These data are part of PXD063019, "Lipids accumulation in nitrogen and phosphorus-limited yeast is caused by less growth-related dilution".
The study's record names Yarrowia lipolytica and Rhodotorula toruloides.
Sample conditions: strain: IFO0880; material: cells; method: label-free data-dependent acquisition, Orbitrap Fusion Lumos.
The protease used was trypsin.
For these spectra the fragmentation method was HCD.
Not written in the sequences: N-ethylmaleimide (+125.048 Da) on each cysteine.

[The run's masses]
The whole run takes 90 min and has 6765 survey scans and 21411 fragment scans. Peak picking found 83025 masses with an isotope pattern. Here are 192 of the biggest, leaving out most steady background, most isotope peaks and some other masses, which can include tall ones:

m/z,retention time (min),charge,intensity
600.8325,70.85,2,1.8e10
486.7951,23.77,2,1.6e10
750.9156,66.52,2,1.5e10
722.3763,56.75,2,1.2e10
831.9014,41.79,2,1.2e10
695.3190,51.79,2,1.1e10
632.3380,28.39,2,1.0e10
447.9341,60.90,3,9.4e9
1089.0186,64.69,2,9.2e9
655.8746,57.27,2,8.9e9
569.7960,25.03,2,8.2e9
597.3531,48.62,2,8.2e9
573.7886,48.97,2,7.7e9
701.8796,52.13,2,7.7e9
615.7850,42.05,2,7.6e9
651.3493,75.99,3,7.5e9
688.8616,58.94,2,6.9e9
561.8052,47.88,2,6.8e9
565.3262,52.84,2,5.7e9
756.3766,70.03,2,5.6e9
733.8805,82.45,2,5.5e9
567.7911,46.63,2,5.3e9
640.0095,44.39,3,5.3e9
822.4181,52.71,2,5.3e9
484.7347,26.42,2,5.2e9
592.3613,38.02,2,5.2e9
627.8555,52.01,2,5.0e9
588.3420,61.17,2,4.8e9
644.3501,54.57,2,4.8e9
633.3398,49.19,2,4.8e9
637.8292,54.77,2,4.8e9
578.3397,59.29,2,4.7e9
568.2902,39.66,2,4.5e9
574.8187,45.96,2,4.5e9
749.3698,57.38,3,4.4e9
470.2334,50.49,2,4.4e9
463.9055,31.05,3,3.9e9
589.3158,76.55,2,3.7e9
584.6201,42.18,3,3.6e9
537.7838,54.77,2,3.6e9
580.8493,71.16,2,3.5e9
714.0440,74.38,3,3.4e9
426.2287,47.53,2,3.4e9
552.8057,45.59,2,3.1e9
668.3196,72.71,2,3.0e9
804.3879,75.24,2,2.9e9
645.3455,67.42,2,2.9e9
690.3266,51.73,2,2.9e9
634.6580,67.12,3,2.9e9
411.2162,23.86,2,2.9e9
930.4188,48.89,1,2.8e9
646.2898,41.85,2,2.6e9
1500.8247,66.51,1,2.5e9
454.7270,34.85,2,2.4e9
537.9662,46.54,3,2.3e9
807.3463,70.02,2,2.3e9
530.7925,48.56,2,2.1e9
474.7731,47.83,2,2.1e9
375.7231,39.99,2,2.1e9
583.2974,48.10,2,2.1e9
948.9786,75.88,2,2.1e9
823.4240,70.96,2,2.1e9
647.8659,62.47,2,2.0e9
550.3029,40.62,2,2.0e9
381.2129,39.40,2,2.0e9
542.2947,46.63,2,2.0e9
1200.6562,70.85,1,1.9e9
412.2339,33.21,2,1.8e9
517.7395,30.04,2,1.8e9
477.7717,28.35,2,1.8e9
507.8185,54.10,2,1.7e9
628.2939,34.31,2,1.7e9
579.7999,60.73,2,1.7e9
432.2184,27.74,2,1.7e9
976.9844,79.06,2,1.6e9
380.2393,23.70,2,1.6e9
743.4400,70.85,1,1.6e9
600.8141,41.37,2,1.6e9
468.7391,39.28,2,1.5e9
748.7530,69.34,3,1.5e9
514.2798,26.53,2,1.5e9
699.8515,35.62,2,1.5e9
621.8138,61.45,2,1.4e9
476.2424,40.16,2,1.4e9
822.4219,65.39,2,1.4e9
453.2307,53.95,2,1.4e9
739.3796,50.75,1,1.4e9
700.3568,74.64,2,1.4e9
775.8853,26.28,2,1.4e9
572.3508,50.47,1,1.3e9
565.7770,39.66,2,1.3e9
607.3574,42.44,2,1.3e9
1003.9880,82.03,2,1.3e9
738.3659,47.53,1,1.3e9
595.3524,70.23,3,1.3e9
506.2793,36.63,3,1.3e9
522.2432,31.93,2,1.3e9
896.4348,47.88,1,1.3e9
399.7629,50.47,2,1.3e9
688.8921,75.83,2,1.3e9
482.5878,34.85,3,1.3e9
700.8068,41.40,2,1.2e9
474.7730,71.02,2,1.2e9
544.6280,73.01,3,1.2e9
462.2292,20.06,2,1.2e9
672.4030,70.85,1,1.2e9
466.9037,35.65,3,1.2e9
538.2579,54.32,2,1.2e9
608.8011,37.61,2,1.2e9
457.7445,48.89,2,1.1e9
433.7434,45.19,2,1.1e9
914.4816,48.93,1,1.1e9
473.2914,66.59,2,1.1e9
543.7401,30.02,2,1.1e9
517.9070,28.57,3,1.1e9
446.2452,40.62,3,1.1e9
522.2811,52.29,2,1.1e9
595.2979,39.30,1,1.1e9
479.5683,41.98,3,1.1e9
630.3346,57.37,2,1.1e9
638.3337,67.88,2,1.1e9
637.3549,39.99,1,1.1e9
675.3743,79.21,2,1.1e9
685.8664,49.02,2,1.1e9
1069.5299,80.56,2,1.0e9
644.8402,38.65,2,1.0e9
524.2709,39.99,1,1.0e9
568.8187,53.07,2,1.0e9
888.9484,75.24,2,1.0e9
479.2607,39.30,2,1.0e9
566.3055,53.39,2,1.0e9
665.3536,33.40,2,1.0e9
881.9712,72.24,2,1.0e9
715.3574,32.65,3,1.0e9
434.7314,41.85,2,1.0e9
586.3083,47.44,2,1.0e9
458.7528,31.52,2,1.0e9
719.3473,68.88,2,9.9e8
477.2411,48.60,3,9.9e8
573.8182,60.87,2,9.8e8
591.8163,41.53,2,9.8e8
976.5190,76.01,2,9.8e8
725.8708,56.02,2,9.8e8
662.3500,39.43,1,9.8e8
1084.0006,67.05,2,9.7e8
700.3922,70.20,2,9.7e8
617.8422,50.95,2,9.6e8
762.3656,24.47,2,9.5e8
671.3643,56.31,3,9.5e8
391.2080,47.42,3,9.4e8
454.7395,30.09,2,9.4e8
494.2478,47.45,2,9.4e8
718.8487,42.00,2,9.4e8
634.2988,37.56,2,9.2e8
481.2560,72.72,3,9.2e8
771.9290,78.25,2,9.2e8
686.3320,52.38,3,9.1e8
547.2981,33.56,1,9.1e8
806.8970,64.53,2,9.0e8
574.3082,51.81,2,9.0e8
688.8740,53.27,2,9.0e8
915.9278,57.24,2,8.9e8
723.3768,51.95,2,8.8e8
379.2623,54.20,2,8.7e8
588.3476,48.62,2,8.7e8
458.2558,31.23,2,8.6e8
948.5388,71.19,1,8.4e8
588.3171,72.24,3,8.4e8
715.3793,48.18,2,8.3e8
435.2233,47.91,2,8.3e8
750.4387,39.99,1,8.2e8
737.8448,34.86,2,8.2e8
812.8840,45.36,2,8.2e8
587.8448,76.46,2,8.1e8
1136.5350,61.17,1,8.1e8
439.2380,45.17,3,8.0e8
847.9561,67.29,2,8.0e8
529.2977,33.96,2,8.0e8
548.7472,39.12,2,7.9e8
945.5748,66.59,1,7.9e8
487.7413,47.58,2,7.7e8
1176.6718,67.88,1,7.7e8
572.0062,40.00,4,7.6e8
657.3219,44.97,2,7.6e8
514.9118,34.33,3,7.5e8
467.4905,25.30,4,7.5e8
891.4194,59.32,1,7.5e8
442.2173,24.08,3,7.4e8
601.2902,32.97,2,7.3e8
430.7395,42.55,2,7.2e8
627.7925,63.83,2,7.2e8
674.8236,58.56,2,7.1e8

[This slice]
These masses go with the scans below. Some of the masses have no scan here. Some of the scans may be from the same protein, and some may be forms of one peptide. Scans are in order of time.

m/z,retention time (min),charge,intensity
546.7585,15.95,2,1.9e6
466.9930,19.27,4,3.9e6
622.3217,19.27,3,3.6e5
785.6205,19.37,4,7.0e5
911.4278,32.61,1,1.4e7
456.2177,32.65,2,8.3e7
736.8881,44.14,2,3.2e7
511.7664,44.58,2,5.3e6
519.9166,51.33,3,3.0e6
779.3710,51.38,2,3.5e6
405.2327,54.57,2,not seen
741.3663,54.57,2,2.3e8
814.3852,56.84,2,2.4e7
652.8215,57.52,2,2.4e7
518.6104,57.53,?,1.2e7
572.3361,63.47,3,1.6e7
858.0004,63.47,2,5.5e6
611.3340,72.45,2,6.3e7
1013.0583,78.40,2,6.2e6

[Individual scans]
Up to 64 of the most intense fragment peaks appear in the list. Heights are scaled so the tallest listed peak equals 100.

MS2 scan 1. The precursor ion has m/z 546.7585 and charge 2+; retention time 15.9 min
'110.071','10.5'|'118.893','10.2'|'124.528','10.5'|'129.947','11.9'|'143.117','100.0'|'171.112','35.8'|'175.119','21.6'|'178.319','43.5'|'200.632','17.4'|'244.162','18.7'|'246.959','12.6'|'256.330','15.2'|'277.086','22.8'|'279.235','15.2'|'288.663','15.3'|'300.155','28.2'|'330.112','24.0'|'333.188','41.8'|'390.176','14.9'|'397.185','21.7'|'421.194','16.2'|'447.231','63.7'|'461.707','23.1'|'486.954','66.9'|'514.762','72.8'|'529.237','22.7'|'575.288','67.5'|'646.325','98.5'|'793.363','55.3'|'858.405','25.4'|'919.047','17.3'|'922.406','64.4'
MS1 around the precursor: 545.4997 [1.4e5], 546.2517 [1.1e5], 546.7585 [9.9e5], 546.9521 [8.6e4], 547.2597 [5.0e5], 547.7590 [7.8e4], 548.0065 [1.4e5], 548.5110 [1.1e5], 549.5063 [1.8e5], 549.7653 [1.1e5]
Peak identities: {"a2": 143.117, "b2": 171.112, "y1": 175.119, "int EM[+15.9949]": 277.086, "b3": 300.155, "y3": 333.188, "y7 2+": 397.185, "y4": 447.231, "y8 2+": 461.707, "precursor-CH4SO 2+": 514.762, "y5": 575.288, "y6": 646.325, "y7": 793.363, "y8-CH4SO": 858.405, "y8": 922.406}
Potential peptides:
  GLEM[+15.9949]AQNSAR - 99%

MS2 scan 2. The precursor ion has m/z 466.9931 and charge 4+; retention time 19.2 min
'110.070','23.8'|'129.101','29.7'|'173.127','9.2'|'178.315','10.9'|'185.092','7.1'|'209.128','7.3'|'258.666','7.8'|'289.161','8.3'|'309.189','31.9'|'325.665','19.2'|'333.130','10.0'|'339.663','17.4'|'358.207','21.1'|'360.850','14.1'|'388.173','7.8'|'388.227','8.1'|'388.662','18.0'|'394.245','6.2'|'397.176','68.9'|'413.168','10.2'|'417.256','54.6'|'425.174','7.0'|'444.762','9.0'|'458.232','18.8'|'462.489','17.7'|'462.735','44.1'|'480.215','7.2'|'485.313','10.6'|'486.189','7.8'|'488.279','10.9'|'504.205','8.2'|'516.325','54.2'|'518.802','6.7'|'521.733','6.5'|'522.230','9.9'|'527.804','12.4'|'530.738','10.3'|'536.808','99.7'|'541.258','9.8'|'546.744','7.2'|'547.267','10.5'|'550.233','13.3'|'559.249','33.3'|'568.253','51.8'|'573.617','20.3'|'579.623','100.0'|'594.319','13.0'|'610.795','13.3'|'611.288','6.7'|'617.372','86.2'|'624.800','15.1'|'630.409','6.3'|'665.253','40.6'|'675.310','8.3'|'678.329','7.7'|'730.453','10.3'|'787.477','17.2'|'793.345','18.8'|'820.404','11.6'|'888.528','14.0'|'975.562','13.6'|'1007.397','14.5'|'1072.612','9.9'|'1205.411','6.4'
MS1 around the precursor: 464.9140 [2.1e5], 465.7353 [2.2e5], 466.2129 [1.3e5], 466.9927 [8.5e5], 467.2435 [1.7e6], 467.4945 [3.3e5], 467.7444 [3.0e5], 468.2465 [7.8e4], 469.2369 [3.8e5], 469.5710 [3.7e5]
Peak identities: {"Imm-H": 110.070, "y1-H2O": 129.101, "int PS": 185.092, "b2-NH3": 209.128, "y4 2+": 258.666, "y5 2+": 309.189, "b6 2+": 339.663, "y10 3+": 358.207, "b7-H2O 2+": 388.173, "b7-NH3 2+": 388.662, "y7 2+": 394.245, "b7 2+": 397.176, "int PGEE": 413.168, "y3": 417.256, "y8 2+": 444.762, "precursor-H2O 4+": 462.489, "precursor-NH3 4+": 462.735, "b9-H2O 2+": 480.215, "y9 2+": 488.279, "y4": 516.325, "y10-H2O 2+": 527.804, "b10-H2O 2+": 530.738, "y10 2+": 536.808, "b5": 541.258, "y15 3+": 547.267, "b11-H2O 2+": 559.249, "b11 2+": 568.253, "b16 3+": 573.617, "y16 3+": 579.623, "y11 2+": 594.319, "y5": 617.372, "b12 2+": 624.800, "int PGEEHD": 665.253, "b13 2+": 675.310, "b6": 678.329, "y6": 730.453, "y7": 787.477, "b7": 793.345, "y15 2+": 820.404, "y8": 888.528, "y9": 975.562, "y10": 1072.612}
Potential peptides:
  KPGEEHDPSTGLTVNRK - 99%

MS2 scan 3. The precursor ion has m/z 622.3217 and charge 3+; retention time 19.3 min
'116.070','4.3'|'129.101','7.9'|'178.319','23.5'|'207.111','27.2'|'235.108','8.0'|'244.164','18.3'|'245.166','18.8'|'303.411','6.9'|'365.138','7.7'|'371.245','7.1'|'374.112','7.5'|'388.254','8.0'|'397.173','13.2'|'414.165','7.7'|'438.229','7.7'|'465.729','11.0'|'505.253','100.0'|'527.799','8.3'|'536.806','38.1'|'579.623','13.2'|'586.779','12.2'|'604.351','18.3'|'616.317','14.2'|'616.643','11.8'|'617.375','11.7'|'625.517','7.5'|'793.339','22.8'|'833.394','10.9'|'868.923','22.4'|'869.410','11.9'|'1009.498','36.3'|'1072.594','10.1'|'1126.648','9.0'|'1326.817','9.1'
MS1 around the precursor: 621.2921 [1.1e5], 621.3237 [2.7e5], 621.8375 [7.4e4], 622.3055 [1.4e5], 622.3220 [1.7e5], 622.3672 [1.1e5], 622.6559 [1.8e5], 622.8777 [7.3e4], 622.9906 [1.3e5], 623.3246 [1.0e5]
The same neutral mass as scan 2, in a different charge state and at about the same time. Recurring here: that scan's b7, b7 2+, y5, y10 and y10 2+.
Peak identities: {"y1-H2O": 129.101, "b7 2+": 397.173, "y10-H2O 2+": 527.799, "y10 2+": 536.806, "precursor-H2O 3+": 616.317, "precursor-NH3 3+": 616.643, "y5": 617.375, "b7": 793.339, "y16 2+": 868.923, "y10": 1072.594}
Potential peptides:
  KPGEEHDPSTGLTVNRK - 60%

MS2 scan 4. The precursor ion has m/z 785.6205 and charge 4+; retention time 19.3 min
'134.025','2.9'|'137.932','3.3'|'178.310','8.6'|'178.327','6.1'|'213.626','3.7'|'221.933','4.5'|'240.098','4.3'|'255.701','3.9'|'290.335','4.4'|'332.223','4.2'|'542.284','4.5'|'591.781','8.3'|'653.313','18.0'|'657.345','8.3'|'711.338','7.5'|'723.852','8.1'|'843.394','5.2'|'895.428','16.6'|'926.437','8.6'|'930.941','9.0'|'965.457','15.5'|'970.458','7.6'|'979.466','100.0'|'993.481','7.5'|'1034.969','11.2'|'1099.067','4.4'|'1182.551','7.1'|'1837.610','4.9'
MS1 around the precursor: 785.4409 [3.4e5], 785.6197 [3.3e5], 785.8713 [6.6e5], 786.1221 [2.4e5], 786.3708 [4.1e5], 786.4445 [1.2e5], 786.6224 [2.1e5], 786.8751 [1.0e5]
Peak identities: {"y21 3+": 653.313, "b7": 711.338, "y16 2+": 723.852, "y18-NH3 2+": 843.394, "y19 2+": 895.428, "b9": 926.437, "y20 2+": 930.941, "y11": 965.457, "y21-H2O 2+": 970.458, "y21 2+": 979.466, "b11": 1182.551}
Potential peptides:
  APTQQGQSQQQPASQQGSSLHPASSSASSGSK - 60%

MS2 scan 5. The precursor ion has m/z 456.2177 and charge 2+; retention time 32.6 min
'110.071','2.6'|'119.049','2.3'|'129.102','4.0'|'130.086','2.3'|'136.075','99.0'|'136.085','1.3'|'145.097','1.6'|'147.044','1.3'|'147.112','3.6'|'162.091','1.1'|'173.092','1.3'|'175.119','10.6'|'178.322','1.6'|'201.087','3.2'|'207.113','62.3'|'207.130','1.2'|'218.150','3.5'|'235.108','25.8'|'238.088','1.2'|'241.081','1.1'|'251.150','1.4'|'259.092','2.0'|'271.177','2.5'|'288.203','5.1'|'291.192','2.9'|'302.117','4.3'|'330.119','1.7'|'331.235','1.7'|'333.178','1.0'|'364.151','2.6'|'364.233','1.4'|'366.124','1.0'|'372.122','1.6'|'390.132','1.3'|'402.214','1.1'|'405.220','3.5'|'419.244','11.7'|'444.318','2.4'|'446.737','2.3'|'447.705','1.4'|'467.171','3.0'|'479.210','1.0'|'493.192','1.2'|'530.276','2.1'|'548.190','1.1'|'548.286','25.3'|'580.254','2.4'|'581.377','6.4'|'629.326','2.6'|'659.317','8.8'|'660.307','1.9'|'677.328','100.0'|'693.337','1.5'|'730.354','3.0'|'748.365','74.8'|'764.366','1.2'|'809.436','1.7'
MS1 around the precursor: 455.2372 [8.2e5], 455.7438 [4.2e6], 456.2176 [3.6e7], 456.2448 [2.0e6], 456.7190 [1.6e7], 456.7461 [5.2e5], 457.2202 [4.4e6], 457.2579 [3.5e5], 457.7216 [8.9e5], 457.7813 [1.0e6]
Peak identities: {"Imm-Y": 136.075, "int AE-CO": 173.092, "y1": 175.119, "int AE": 201.087, "a2": 207.113, "b2": 235.108, "int EE-H2O": 241.081, "int EE": 259.092, "y2-NH3": 271.177, "y2": 288.203, "b3": 364.151, "int EEM-H2O": 372.122, "int EEM": 390.132, "y3-NH3": 402.214, "y3": 419.244, "precursor-NH3 2+": 447.705, "b4": 493.192, "y4-H2O": 530.276, "y4": 548.286, "y5-H2O": 659.317, "y5-NH3": 660.307, "y5": 677.328, "y6-H2O": 730.354, "y6": 748.365}
Potential peptides:
  YAEEMIR - 99%

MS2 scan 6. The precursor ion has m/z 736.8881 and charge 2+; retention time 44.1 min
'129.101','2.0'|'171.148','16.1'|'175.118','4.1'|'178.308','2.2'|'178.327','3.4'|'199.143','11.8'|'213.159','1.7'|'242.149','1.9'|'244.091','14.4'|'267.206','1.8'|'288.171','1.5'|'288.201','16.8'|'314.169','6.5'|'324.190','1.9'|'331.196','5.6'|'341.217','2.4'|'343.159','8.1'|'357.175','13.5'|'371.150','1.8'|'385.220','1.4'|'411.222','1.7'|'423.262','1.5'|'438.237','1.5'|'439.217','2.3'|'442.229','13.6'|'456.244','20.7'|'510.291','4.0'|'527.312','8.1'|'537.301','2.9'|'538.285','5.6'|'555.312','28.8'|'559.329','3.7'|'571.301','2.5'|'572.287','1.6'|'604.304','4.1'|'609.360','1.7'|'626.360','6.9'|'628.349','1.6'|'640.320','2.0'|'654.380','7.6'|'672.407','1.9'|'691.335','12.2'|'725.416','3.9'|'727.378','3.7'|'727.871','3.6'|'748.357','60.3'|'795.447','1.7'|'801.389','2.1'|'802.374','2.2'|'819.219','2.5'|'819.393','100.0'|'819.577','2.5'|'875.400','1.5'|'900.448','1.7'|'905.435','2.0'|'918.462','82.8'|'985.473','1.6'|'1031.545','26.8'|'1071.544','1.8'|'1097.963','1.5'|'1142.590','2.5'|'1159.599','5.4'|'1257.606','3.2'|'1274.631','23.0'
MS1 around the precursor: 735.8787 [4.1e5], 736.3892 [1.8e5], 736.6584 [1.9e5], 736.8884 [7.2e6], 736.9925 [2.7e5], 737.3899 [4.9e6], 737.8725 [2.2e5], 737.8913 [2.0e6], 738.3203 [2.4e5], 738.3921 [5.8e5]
Peak identities: {"a2": 171.148, "y1": 175.118, "b2": 199.143, "int LV": 213.159, "int QL": 242.149, "int DQ": 244.091, "y2": 288.201, "b3": 314.169, "int QLV": 341.217, "int VDQ": 343.159, "int DQL": 357.175, "y3-H2O": 385.220, "b4": 442.229, "int VDQL": 456.244, "b5-H2O": 537.301, "b5-NH3": 538.285, "b5": 555.312, "y11-H2O 2+": 571.301, "y5": 604.304, "b6": 654.380, "y6": 691.335, "b7": 725.416, "y7": 748.357, "y8-H2O": 801.389, "y8-NH3": 802.374, "y8": 819.393, "y9-H2O": 900.448, "y9": 918.462, "y10": 1031.545, "y11": 1159.599, "y12-NH3": 1257.606, "y12": 1274.631}
Potential peptides:
  VVDQLVAGSNSDIR - 99%

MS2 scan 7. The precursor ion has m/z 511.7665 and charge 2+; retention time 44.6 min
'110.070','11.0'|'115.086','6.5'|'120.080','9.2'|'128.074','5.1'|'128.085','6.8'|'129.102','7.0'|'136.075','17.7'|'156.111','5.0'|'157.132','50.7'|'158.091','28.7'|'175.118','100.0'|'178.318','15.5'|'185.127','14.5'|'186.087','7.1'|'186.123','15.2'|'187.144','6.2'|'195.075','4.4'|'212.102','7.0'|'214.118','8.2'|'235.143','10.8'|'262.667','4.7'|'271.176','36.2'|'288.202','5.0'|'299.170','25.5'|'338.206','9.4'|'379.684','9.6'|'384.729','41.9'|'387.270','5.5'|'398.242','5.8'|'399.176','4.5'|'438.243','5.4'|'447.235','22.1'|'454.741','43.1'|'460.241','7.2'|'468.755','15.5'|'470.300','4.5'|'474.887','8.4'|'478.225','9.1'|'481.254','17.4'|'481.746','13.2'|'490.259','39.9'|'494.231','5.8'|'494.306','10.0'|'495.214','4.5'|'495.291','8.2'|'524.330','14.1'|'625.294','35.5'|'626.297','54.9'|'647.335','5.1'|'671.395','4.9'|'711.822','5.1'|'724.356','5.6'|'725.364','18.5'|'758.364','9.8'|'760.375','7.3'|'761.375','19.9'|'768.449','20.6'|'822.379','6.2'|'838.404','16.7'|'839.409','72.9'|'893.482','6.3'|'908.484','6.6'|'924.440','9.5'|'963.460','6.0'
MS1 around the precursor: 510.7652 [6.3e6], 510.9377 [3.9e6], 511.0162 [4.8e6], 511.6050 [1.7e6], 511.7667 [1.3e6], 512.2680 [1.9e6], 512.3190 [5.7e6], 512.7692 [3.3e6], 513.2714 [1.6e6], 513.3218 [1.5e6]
Peak identities: {"Imm-F": 120.080, "a2": 157.132, "y1-NH3": 158.091, "y1": 175.118, "b2": 185.127, "a3": 271.176, "b3": 299.170, "b4": 398.242, "y4": 478.225, "y5": 625.294, "y6": 724.356, "b7": 761.375, "y7": 838.404}
Potential peptides:
  AINVFESSR - 99%

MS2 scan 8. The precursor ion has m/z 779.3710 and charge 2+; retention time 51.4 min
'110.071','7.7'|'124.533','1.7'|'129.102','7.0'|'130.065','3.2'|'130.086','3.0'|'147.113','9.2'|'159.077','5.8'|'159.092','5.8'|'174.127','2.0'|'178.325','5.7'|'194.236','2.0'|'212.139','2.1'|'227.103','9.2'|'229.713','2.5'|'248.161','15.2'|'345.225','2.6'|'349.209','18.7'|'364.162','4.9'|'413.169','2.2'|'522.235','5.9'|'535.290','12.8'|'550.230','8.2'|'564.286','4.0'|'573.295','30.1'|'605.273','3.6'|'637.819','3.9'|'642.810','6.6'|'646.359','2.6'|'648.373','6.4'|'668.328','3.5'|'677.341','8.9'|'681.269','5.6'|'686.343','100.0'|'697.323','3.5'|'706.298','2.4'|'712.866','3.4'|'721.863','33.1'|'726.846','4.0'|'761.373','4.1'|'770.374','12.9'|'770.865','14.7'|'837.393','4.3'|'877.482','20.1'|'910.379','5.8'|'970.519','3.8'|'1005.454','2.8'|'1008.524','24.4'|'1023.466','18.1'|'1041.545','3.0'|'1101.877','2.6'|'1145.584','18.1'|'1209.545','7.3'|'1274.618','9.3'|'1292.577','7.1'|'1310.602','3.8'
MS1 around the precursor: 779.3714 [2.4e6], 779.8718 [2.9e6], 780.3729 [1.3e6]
Peak identities: {"Imm-H": 110.071, "y1-H2O": 129.102, "y1-NH3": 130.086, "y1": 147.113, "a2": 159.077, "Imm-W": 159.092, "int PE": 227.103, "y2": 248.161, "y3": 349.209, "int PEH": 364.162, "b4": 413.169, "a5": 522.235, "y4": 535.290, "b5": 550.230, "y9-H2O 2+": 564.286, "y9 2+": 573.295, "b10 2+": 605.273, "y10 2+": 637.819, "y5": 648.373, "y11-H2O 2+": 677.341, "b6": 681.269, "y11 2+": 686.343, "b12-H2O 2+": 697.323, "y12-H2O 2+": 712.866, "y12 2+": 721.863, "precursor-H2O 2+": 770.374, "precursor-NH3 2+": 770.865, "y7": 877.482, "b8": 910.379, "b9-H2O": 1005.454, "y8": 1008.524, "b9": 1023.466, "y9": 1145.584, "b10": 1209.545, "y10": 1274.618, "b11-H2O": 1292.577, "b11": 1310.602}
Potential peptides:
  DAPEHMTQLWTTK - 99%

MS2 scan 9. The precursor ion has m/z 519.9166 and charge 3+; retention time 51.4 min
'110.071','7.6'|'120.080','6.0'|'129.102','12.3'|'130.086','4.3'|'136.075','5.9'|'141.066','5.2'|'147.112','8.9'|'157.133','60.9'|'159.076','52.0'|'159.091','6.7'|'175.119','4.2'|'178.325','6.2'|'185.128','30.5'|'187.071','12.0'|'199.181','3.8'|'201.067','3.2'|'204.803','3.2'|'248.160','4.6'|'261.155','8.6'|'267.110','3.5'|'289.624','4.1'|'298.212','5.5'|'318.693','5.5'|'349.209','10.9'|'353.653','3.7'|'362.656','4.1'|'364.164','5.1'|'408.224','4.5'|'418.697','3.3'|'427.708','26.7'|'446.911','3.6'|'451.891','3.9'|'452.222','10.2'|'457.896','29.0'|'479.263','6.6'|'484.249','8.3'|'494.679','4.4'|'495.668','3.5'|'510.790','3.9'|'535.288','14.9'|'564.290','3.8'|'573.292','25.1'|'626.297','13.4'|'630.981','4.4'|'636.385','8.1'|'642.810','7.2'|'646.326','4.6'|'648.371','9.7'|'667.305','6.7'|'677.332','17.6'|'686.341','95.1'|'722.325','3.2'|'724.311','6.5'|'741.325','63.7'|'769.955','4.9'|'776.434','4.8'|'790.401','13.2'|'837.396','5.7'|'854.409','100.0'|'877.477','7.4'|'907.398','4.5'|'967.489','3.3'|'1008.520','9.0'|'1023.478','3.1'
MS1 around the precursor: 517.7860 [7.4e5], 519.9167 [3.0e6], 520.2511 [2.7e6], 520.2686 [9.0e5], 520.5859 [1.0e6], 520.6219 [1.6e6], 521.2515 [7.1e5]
Same neutral mass as scan 8, in a different charge state and at about the same time. Recurring here: scan 8's y2, y3, y4, y5, y7, y8, y9 2+ and y11 2+.
Peak identities: {"Imm-H": 110.071, "y1-H2O": 129.102, "y1-NH3": 130.086, "y1": 147.112, "a2": 159.076, "Imm-W": 159.091, "b2": 187.071, "y2": 248.160, "y3": 349.209, "int PEH": 364.164, "y11 3+": 457.896, "y4": 535.288, "y9-H2O 2+": 564.290, "y9 2+": 573.292, "y5": 648.371, "y11-H2O 2+": 677.332, "y11 2+": 686.341, "int PEHMTQ": 724.311, "y6": 776.434, "y7": 877.477, "y8": 1008.520}
Potential peptides:
  DAPEHMTQLWTTK - 99%

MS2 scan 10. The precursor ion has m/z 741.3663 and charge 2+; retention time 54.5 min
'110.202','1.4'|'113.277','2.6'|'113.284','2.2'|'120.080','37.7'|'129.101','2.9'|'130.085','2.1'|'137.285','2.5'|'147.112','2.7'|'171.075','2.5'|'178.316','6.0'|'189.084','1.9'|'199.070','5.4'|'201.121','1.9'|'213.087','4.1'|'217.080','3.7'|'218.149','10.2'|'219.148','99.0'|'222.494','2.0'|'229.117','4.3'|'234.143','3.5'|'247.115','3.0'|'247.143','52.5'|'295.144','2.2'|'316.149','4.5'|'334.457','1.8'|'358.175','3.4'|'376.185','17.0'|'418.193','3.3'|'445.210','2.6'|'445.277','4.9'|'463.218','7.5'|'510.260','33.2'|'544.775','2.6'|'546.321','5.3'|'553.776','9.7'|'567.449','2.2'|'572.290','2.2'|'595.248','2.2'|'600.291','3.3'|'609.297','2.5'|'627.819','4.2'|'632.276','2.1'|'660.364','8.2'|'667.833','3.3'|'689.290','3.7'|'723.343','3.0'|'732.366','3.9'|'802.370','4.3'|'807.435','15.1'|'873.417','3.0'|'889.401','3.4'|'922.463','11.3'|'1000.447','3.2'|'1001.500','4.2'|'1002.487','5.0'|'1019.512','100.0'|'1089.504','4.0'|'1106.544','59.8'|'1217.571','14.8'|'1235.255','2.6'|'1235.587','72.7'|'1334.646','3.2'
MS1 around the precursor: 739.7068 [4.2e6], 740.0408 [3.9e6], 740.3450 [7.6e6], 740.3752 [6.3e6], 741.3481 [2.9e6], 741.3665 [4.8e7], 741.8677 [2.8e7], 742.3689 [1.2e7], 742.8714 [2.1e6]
Peak identities: {"Imm-F": 120.080, "y1-H2O": 129.101, "y1-NH3": 130.085, "y1": 147.112, "int ES-H2O": 199.070, "y2-NH3": 201.121, "int PD": 213.087, "int ES": 217.080, "y2": 218.149, "a2": 219.148, "int VE": 229.117, "b2": 247.143, "int VES": 316.149, "b3-H2O": 358.175, "b3": 376.185, "b4-H2O": 445.210, "y4": 445.277, "b4": 463.218, "y9 2+": 510.260, "y10-H2O 2+": 544.775, "y5": 546.321, "y10 2+": 553.776, "y11-H2O 2+": 609.297, "y6": 660.364, "y12 2+": 667.833, "int PDFNTN": 689.290, "precursor-H2O 2+": 732.366, "y7": 807.435, "y8": 922.463, "y9-H2O": 1001.500, "y9-NH3": 1002.487, "y9": 1019.512, "y10": 1106.544, "y11-H2O": 1217.571, "y11": 1235.587, "y12": 1334.646}
Potential peptides:
  FVESPDFNTNIAK - 99%

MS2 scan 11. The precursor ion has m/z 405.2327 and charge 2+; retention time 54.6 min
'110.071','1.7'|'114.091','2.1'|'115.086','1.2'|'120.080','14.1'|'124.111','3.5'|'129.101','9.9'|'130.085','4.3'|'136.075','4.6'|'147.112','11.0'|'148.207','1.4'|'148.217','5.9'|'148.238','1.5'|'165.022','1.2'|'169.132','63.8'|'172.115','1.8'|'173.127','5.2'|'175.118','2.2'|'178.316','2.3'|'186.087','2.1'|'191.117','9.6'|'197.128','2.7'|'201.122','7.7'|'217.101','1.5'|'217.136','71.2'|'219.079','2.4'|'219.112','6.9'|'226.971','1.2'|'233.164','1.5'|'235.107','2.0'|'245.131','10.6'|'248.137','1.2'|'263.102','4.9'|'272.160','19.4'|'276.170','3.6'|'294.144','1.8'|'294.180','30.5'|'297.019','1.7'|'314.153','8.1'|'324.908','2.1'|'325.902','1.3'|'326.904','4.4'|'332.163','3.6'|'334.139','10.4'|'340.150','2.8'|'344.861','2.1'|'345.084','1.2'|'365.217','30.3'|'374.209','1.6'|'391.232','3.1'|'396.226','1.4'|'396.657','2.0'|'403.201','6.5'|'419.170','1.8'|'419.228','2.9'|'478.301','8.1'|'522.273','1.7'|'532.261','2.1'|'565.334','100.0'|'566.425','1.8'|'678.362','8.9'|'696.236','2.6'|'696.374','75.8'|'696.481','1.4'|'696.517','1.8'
Peak identities: {"Imm-F": 120.080, "y1-H2O": 129.101, "y1-NH3": 130.085, "y1": 147.112, "int SI-CO": 173.127, "int AF-CO": 191.117, "int SI": 201.122, "a2": 217.136, "int MS": 219.079, "int AF": 219.112, "b2": 245.131, "int SIA": 272.160, "y2-H2O": 276.170, "y2": 294.180, "b3-H2O": 314.153, "b3": 332.163, "y3": 365.217, "precursor-H2O 2+": 396.226, "int MSIA": 403.201, "int SIAF": 419.228, "y4": 478.301, "y5": 565.334, "y6-H2O": 678.362, "y6": 696.374}
Potential peptides:
  IMSIAFK - 99%

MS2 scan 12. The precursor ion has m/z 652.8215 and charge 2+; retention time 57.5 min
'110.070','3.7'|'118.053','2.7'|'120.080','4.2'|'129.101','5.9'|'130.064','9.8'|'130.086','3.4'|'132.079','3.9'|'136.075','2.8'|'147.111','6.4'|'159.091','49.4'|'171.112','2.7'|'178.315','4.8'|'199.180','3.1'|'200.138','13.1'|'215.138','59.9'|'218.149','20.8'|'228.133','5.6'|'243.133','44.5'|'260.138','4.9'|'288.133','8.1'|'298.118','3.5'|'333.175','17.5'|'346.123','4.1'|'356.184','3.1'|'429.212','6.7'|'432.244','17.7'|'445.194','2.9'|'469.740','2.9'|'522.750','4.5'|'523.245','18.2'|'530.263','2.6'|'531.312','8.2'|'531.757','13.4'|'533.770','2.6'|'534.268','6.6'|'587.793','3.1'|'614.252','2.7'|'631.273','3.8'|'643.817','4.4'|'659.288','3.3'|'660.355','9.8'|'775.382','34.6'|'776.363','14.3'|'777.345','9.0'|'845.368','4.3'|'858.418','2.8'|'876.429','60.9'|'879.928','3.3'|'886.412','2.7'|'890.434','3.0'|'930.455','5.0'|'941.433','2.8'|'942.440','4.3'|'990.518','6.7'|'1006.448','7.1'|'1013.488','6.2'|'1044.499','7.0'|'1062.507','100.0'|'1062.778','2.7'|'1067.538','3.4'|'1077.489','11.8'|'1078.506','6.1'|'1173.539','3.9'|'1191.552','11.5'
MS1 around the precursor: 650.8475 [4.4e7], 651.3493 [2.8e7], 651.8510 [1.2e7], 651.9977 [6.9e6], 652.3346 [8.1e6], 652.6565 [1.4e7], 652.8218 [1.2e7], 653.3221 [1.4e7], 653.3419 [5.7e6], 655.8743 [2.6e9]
Peak identities: {"y1-H2O": 129.101, "y1-NH3": 130.086, "y1": 147.111, "Imm-W": 159.091, "y2-H2O": 200.138, "a2": 215.138, "y2": 218.149, "b2": 243.133, "int WT-CO": 260.138, "int WT": 288.133, "y3": 333.175, "int TDE": 346.123, "b3": 429.212, "y4": 432.244, "int TDEV": 445.194, "y9-H2O 2+": 522.750, "y9-NH3 2+": 523.245, "b4": 530.263, "y5": 531.312, "y9 2+": 531.757, "precursor-H2O 2+": 643.817, "y6": 660.355, "y7": 775.382, "y8-H2O": 858.418, "y8": 876.429, "y9-H2O": 1044.499, "y9": 1062.507, "y10-H2O": 1173.539, "y10": 1191.552}
Potential peptides:
  LQ[+0.9840]WTDEVVDAK - 99%

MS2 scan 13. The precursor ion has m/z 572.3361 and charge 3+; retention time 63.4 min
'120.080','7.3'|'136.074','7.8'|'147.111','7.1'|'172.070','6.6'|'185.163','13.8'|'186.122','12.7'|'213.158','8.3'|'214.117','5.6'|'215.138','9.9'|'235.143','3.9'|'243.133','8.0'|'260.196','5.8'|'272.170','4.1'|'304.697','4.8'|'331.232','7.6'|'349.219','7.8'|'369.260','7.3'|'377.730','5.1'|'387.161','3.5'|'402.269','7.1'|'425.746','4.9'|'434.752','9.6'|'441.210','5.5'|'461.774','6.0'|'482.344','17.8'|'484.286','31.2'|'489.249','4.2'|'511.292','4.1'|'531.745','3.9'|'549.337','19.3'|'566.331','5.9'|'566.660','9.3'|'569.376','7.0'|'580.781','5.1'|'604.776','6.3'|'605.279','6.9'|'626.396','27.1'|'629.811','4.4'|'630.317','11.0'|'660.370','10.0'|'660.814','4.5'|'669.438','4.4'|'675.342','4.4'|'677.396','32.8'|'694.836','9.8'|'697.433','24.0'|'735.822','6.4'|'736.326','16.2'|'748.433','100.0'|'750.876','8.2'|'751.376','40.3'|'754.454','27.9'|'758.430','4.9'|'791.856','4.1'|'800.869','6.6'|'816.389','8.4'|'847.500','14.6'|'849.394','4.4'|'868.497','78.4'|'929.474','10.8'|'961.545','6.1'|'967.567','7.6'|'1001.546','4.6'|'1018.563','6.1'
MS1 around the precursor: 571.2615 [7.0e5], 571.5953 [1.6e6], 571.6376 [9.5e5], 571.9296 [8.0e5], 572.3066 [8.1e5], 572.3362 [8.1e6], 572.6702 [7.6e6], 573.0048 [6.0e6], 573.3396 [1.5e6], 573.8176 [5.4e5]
Peak identities: {"b2-NH3 2+": 120.080, "y1": 147.111, "int GN": 172.070, "int VL-CO": 185.163, "int NV-CO": 186.122, "int VL": 213.158, "int NV": 214.117, "y2": 260.196, "b6-H2O 2+": 304.697, "y3": 331.232, "b7 2+": 349.219, "b3": 369.260, "b8 2+": 377.730, "y4": 402.269, "b9-H2O 2+": 425.746, "b9 2+": 434.752, "b4": 482.344, "b10 2+": 484.286, "b11-NH3 2+": 511.292, "y5": 549.337, "precursor-H2O 3+": 566.331, "precursor-NH3 3+": 566.660, "b5": 569.376, "b6": 626.396, "y6-NH3": 660.370, "a7": 669.438, "y6": 677.396, "b7": 697.433, "y7": 748.433, "b8": 754.454, "y8": 847.500, "b9": 868.497, "y9": 961.545, "b10": 967.567, "y10-NH3": 1001.546, "y10": 1018.563}
Potential peptides:
  RVLISGAGNVAQFAALK - 99%

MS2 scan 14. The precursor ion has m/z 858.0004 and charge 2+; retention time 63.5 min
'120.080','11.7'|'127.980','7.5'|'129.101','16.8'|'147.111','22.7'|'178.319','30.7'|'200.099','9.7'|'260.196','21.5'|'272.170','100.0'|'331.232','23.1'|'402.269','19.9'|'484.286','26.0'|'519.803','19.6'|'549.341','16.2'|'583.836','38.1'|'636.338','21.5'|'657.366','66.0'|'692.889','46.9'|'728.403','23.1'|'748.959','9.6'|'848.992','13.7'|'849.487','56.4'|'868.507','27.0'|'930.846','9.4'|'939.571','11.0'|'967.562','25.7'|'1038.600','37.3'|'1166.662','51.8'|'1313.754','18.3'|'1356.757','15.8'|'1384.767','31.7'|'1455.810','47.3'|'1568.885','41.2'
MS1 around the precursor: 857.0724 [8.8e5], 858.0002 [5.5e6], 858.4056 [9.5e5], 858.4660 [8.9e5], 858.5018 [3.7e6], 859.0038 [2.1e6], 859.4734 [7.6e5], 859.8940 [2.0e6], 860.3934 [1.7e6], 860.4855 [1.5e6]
The same neutral mass as scan 13, in a different charge state and at about the same time. Recurring here: that scan's b9, b10, b10 2+, y1, y2, y3, y4 and y5.
Peak identities: {"Imm-F": 120.080, "y1-H2O": 129.101, "y1": 147.111, "y2": 260.196, "y3": 331.232, "y4": 402.269, "b10 2+": 484.286, "b11 2+": 519.803, "y5": 549.341, "b12 2+": 583.836, "b13 2+": 657.366, "b14 2+": 692.889, "b15 2+": 728.403, "precursor-H2O 2+": 848.992, "precursor-NH3 2+": 849.487, "b9": 868.507, "a10": 939.571, "b10": 967.562, "b11": 1038.600, "b12": 1166.662, "b14": 1384.767, "b15": 1455.810, "b16": 1568.885}
Potential peptides:
  RVLISGAGNVAQFAALK - 99%

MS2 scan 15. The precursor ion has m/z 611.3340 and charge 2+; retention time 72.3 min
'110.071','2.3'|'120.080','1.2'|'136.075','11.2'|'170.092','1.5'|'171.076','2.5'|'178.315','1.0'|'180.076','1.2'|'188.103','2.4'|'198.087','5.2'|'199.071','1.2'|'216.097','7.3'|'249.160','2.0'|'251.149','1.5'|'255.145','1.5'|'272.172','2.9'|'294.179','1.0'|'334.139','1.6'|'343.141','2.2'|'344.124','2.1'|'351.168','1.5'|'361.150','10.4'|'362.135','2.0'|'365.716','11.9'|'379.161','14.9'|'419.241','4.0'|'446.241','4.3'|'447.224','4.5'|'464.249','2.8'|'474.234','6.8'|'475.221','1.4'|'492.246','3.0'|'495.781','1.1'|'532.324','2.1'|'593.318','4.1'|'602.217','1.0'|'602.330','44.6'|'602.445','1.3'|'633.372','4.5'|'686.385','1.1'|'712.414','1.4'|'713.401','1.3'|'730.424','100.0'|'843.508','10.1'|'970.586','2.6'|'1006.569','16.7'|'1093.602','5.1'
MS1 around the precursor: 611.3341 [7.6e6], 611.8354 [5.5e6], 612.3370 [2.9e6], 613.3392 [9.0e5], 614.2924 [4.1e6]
Peak identities: {"Imm-F": 120.080, "Imm-Y": 136.075, "a2": 188.103, "b2-H2O": 198.087, "b2-NH3": 199.071, "b2": 216.097, "y2-NH3": 255.145, "y2": 272.172, "a3": 351.168, "b3-H2O": 361.150, "b3-NH3": 362.135, "y6 2+": 365.716, "b3": 379.161, "y3": 419.241, "a4": 464.249, "b4-H2O": 474.234, "b4-NH3": 475.221, "b4": 492.246, "y4": 532.324, "precursor-H2O 2+": 602.330, "y5": 633.372, "y6-H2O": 712.414, "y6-NH3": 713.401, "y6": 730.424, "y7": 843.508, "y8": 1006.569, "y9": 1093.602}
Potential peptides:
  QSYIPTLFPR - 99%

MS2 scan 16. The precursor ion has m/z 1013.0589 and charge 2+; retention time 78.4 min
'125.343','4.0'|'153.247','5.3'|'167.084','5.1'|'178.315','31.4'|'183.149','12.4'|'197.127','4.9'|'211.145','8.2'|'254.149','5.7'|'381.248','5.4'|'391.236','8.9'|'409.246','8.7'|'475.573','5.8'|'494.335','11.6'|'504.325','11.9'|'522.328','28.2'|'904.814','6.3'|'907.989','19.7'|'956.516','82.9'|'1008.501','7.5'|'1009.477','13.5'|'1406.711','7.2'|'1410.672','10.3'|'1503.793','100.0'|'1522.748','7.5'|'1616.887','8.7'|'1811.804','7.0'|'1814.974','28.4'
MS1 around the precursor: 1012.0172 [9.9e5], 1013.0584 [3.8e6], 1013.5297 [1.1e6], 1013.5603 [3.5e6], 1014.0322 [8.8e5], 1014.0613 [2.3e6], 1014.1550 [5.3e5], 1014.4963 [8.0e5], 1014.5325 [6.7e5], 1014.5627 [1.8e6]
Peak identities: {"a2": 183.149, "b2": 211.145, "a4": 381.248, "b4-H2O": 391.236, "b4": 409.246, "a5": 494.335, "b5-H2O": 504.325, "b5": 522.328, "y18 2+": 907.989, "y19 2+": 956.516, "y15": 1503.793, "b17": 1616.887, "y18": 1814.974}
Potential peptides:
  LPPTLPSAQAVQSAALAYAR - 90%

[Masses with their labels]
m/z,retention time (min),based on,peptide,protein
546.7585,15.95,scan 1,GLEM[+15.9949]AQNSAR,Glutamate dehydrogenase (A0A2T0AFQ8)
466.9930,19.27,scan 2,KPGEEHDPSTGLTVNRK,Replication factor C subunit 1 (A0A2T0A8I2)
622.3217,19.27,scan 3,KPGEEHDPSTGLTVNRK (uncertain),"Replication factor C subunit 1 (A0A2T0A8I2), if the peptide is right"
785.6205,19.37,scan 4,APTQQGQSQQQPASQQGSSLHPASSSASSGSK (uncertain),"Serine/threonine-protein phosphatase 2A 56 kDa regulatory subunit (A0A0K3CKS0), if the peptide is right"
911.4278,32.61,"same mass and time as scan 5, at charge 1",YAEEMIR,Glutamate dehydrogenase (A0A2T0AFQ8)
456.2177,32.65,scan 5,YAEEMIR,Glutamate dehydrogenase (A0A2T0AFQ8)
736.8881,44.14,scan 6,VVDQLVAGSNSDIR,Replication factor C subunit 1 (A0A2T0A8I2)
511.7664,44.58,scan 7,AINVFESSR,Glutamate dehydrogenase (A0A2T0AFQ8)
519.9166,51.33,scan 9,DAPEHMTQLWTTK,Replication factor C subunit 1 (A0A2T0A8I2)
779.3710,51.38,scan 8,DAPEHMTQLWTTK,Replication factor C subunit 1 (A0A2T0A8I2)
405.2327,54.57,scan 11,IMSIAFK,Replication factor C subunit 1 (A0A2T0A8I2)
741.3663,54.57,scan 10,FVESPDFNTNIAK,Serine/threonine-protein phosphatase 2A 56 kDa regulatory subunit (A0A0K3CKS0)
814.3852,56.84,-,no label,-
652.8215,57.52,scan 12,LQ[+0.9840]WTDEVVDAK,Glutamate dehydrogenase (A0A2T0AFQ8)
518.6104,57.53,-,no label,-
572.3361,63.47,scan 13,RVLISGAGNVAQFAALK,Glutamate dehydrogenase (A0A2T0AFQ8)
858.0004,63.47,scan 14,RVLISGAGNVAQFAALK,Glutamate dehydrogenase (A0A2T0AFQ8)
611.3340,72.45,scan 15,QSYIPTLFPR,Replication factor C subunit 1 (A0A2T0A8I2)
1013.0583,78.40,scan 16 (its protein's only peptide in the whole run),LPPTLPSAQAVQSAALAYAR,Serine/arginine repetitive matrix protein 2 (A0A0K3CH58) (rests on one peptide)

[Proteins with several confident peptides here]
- Scans 1, 5, 7, 12, 13 and 14: 5 peptides of Glutamate dehydrogenase (AAT19DRAFT_12248, A0A2T0AFQ8). These scans cover residues 199-205, 216-232, 340-348 and 373-393 of its 444 residues.
- Scans 2, 6, 8, 9, 11 and 15: 5 peptides of Replication factor C subunit 1 (AAT19DRAFT_14680, A0A2T0A8I2). These scans cover residues 296-308, 414-430, 499-505, 514-527 and 719-728 of its 944 residues. Scan 3 may belong here too.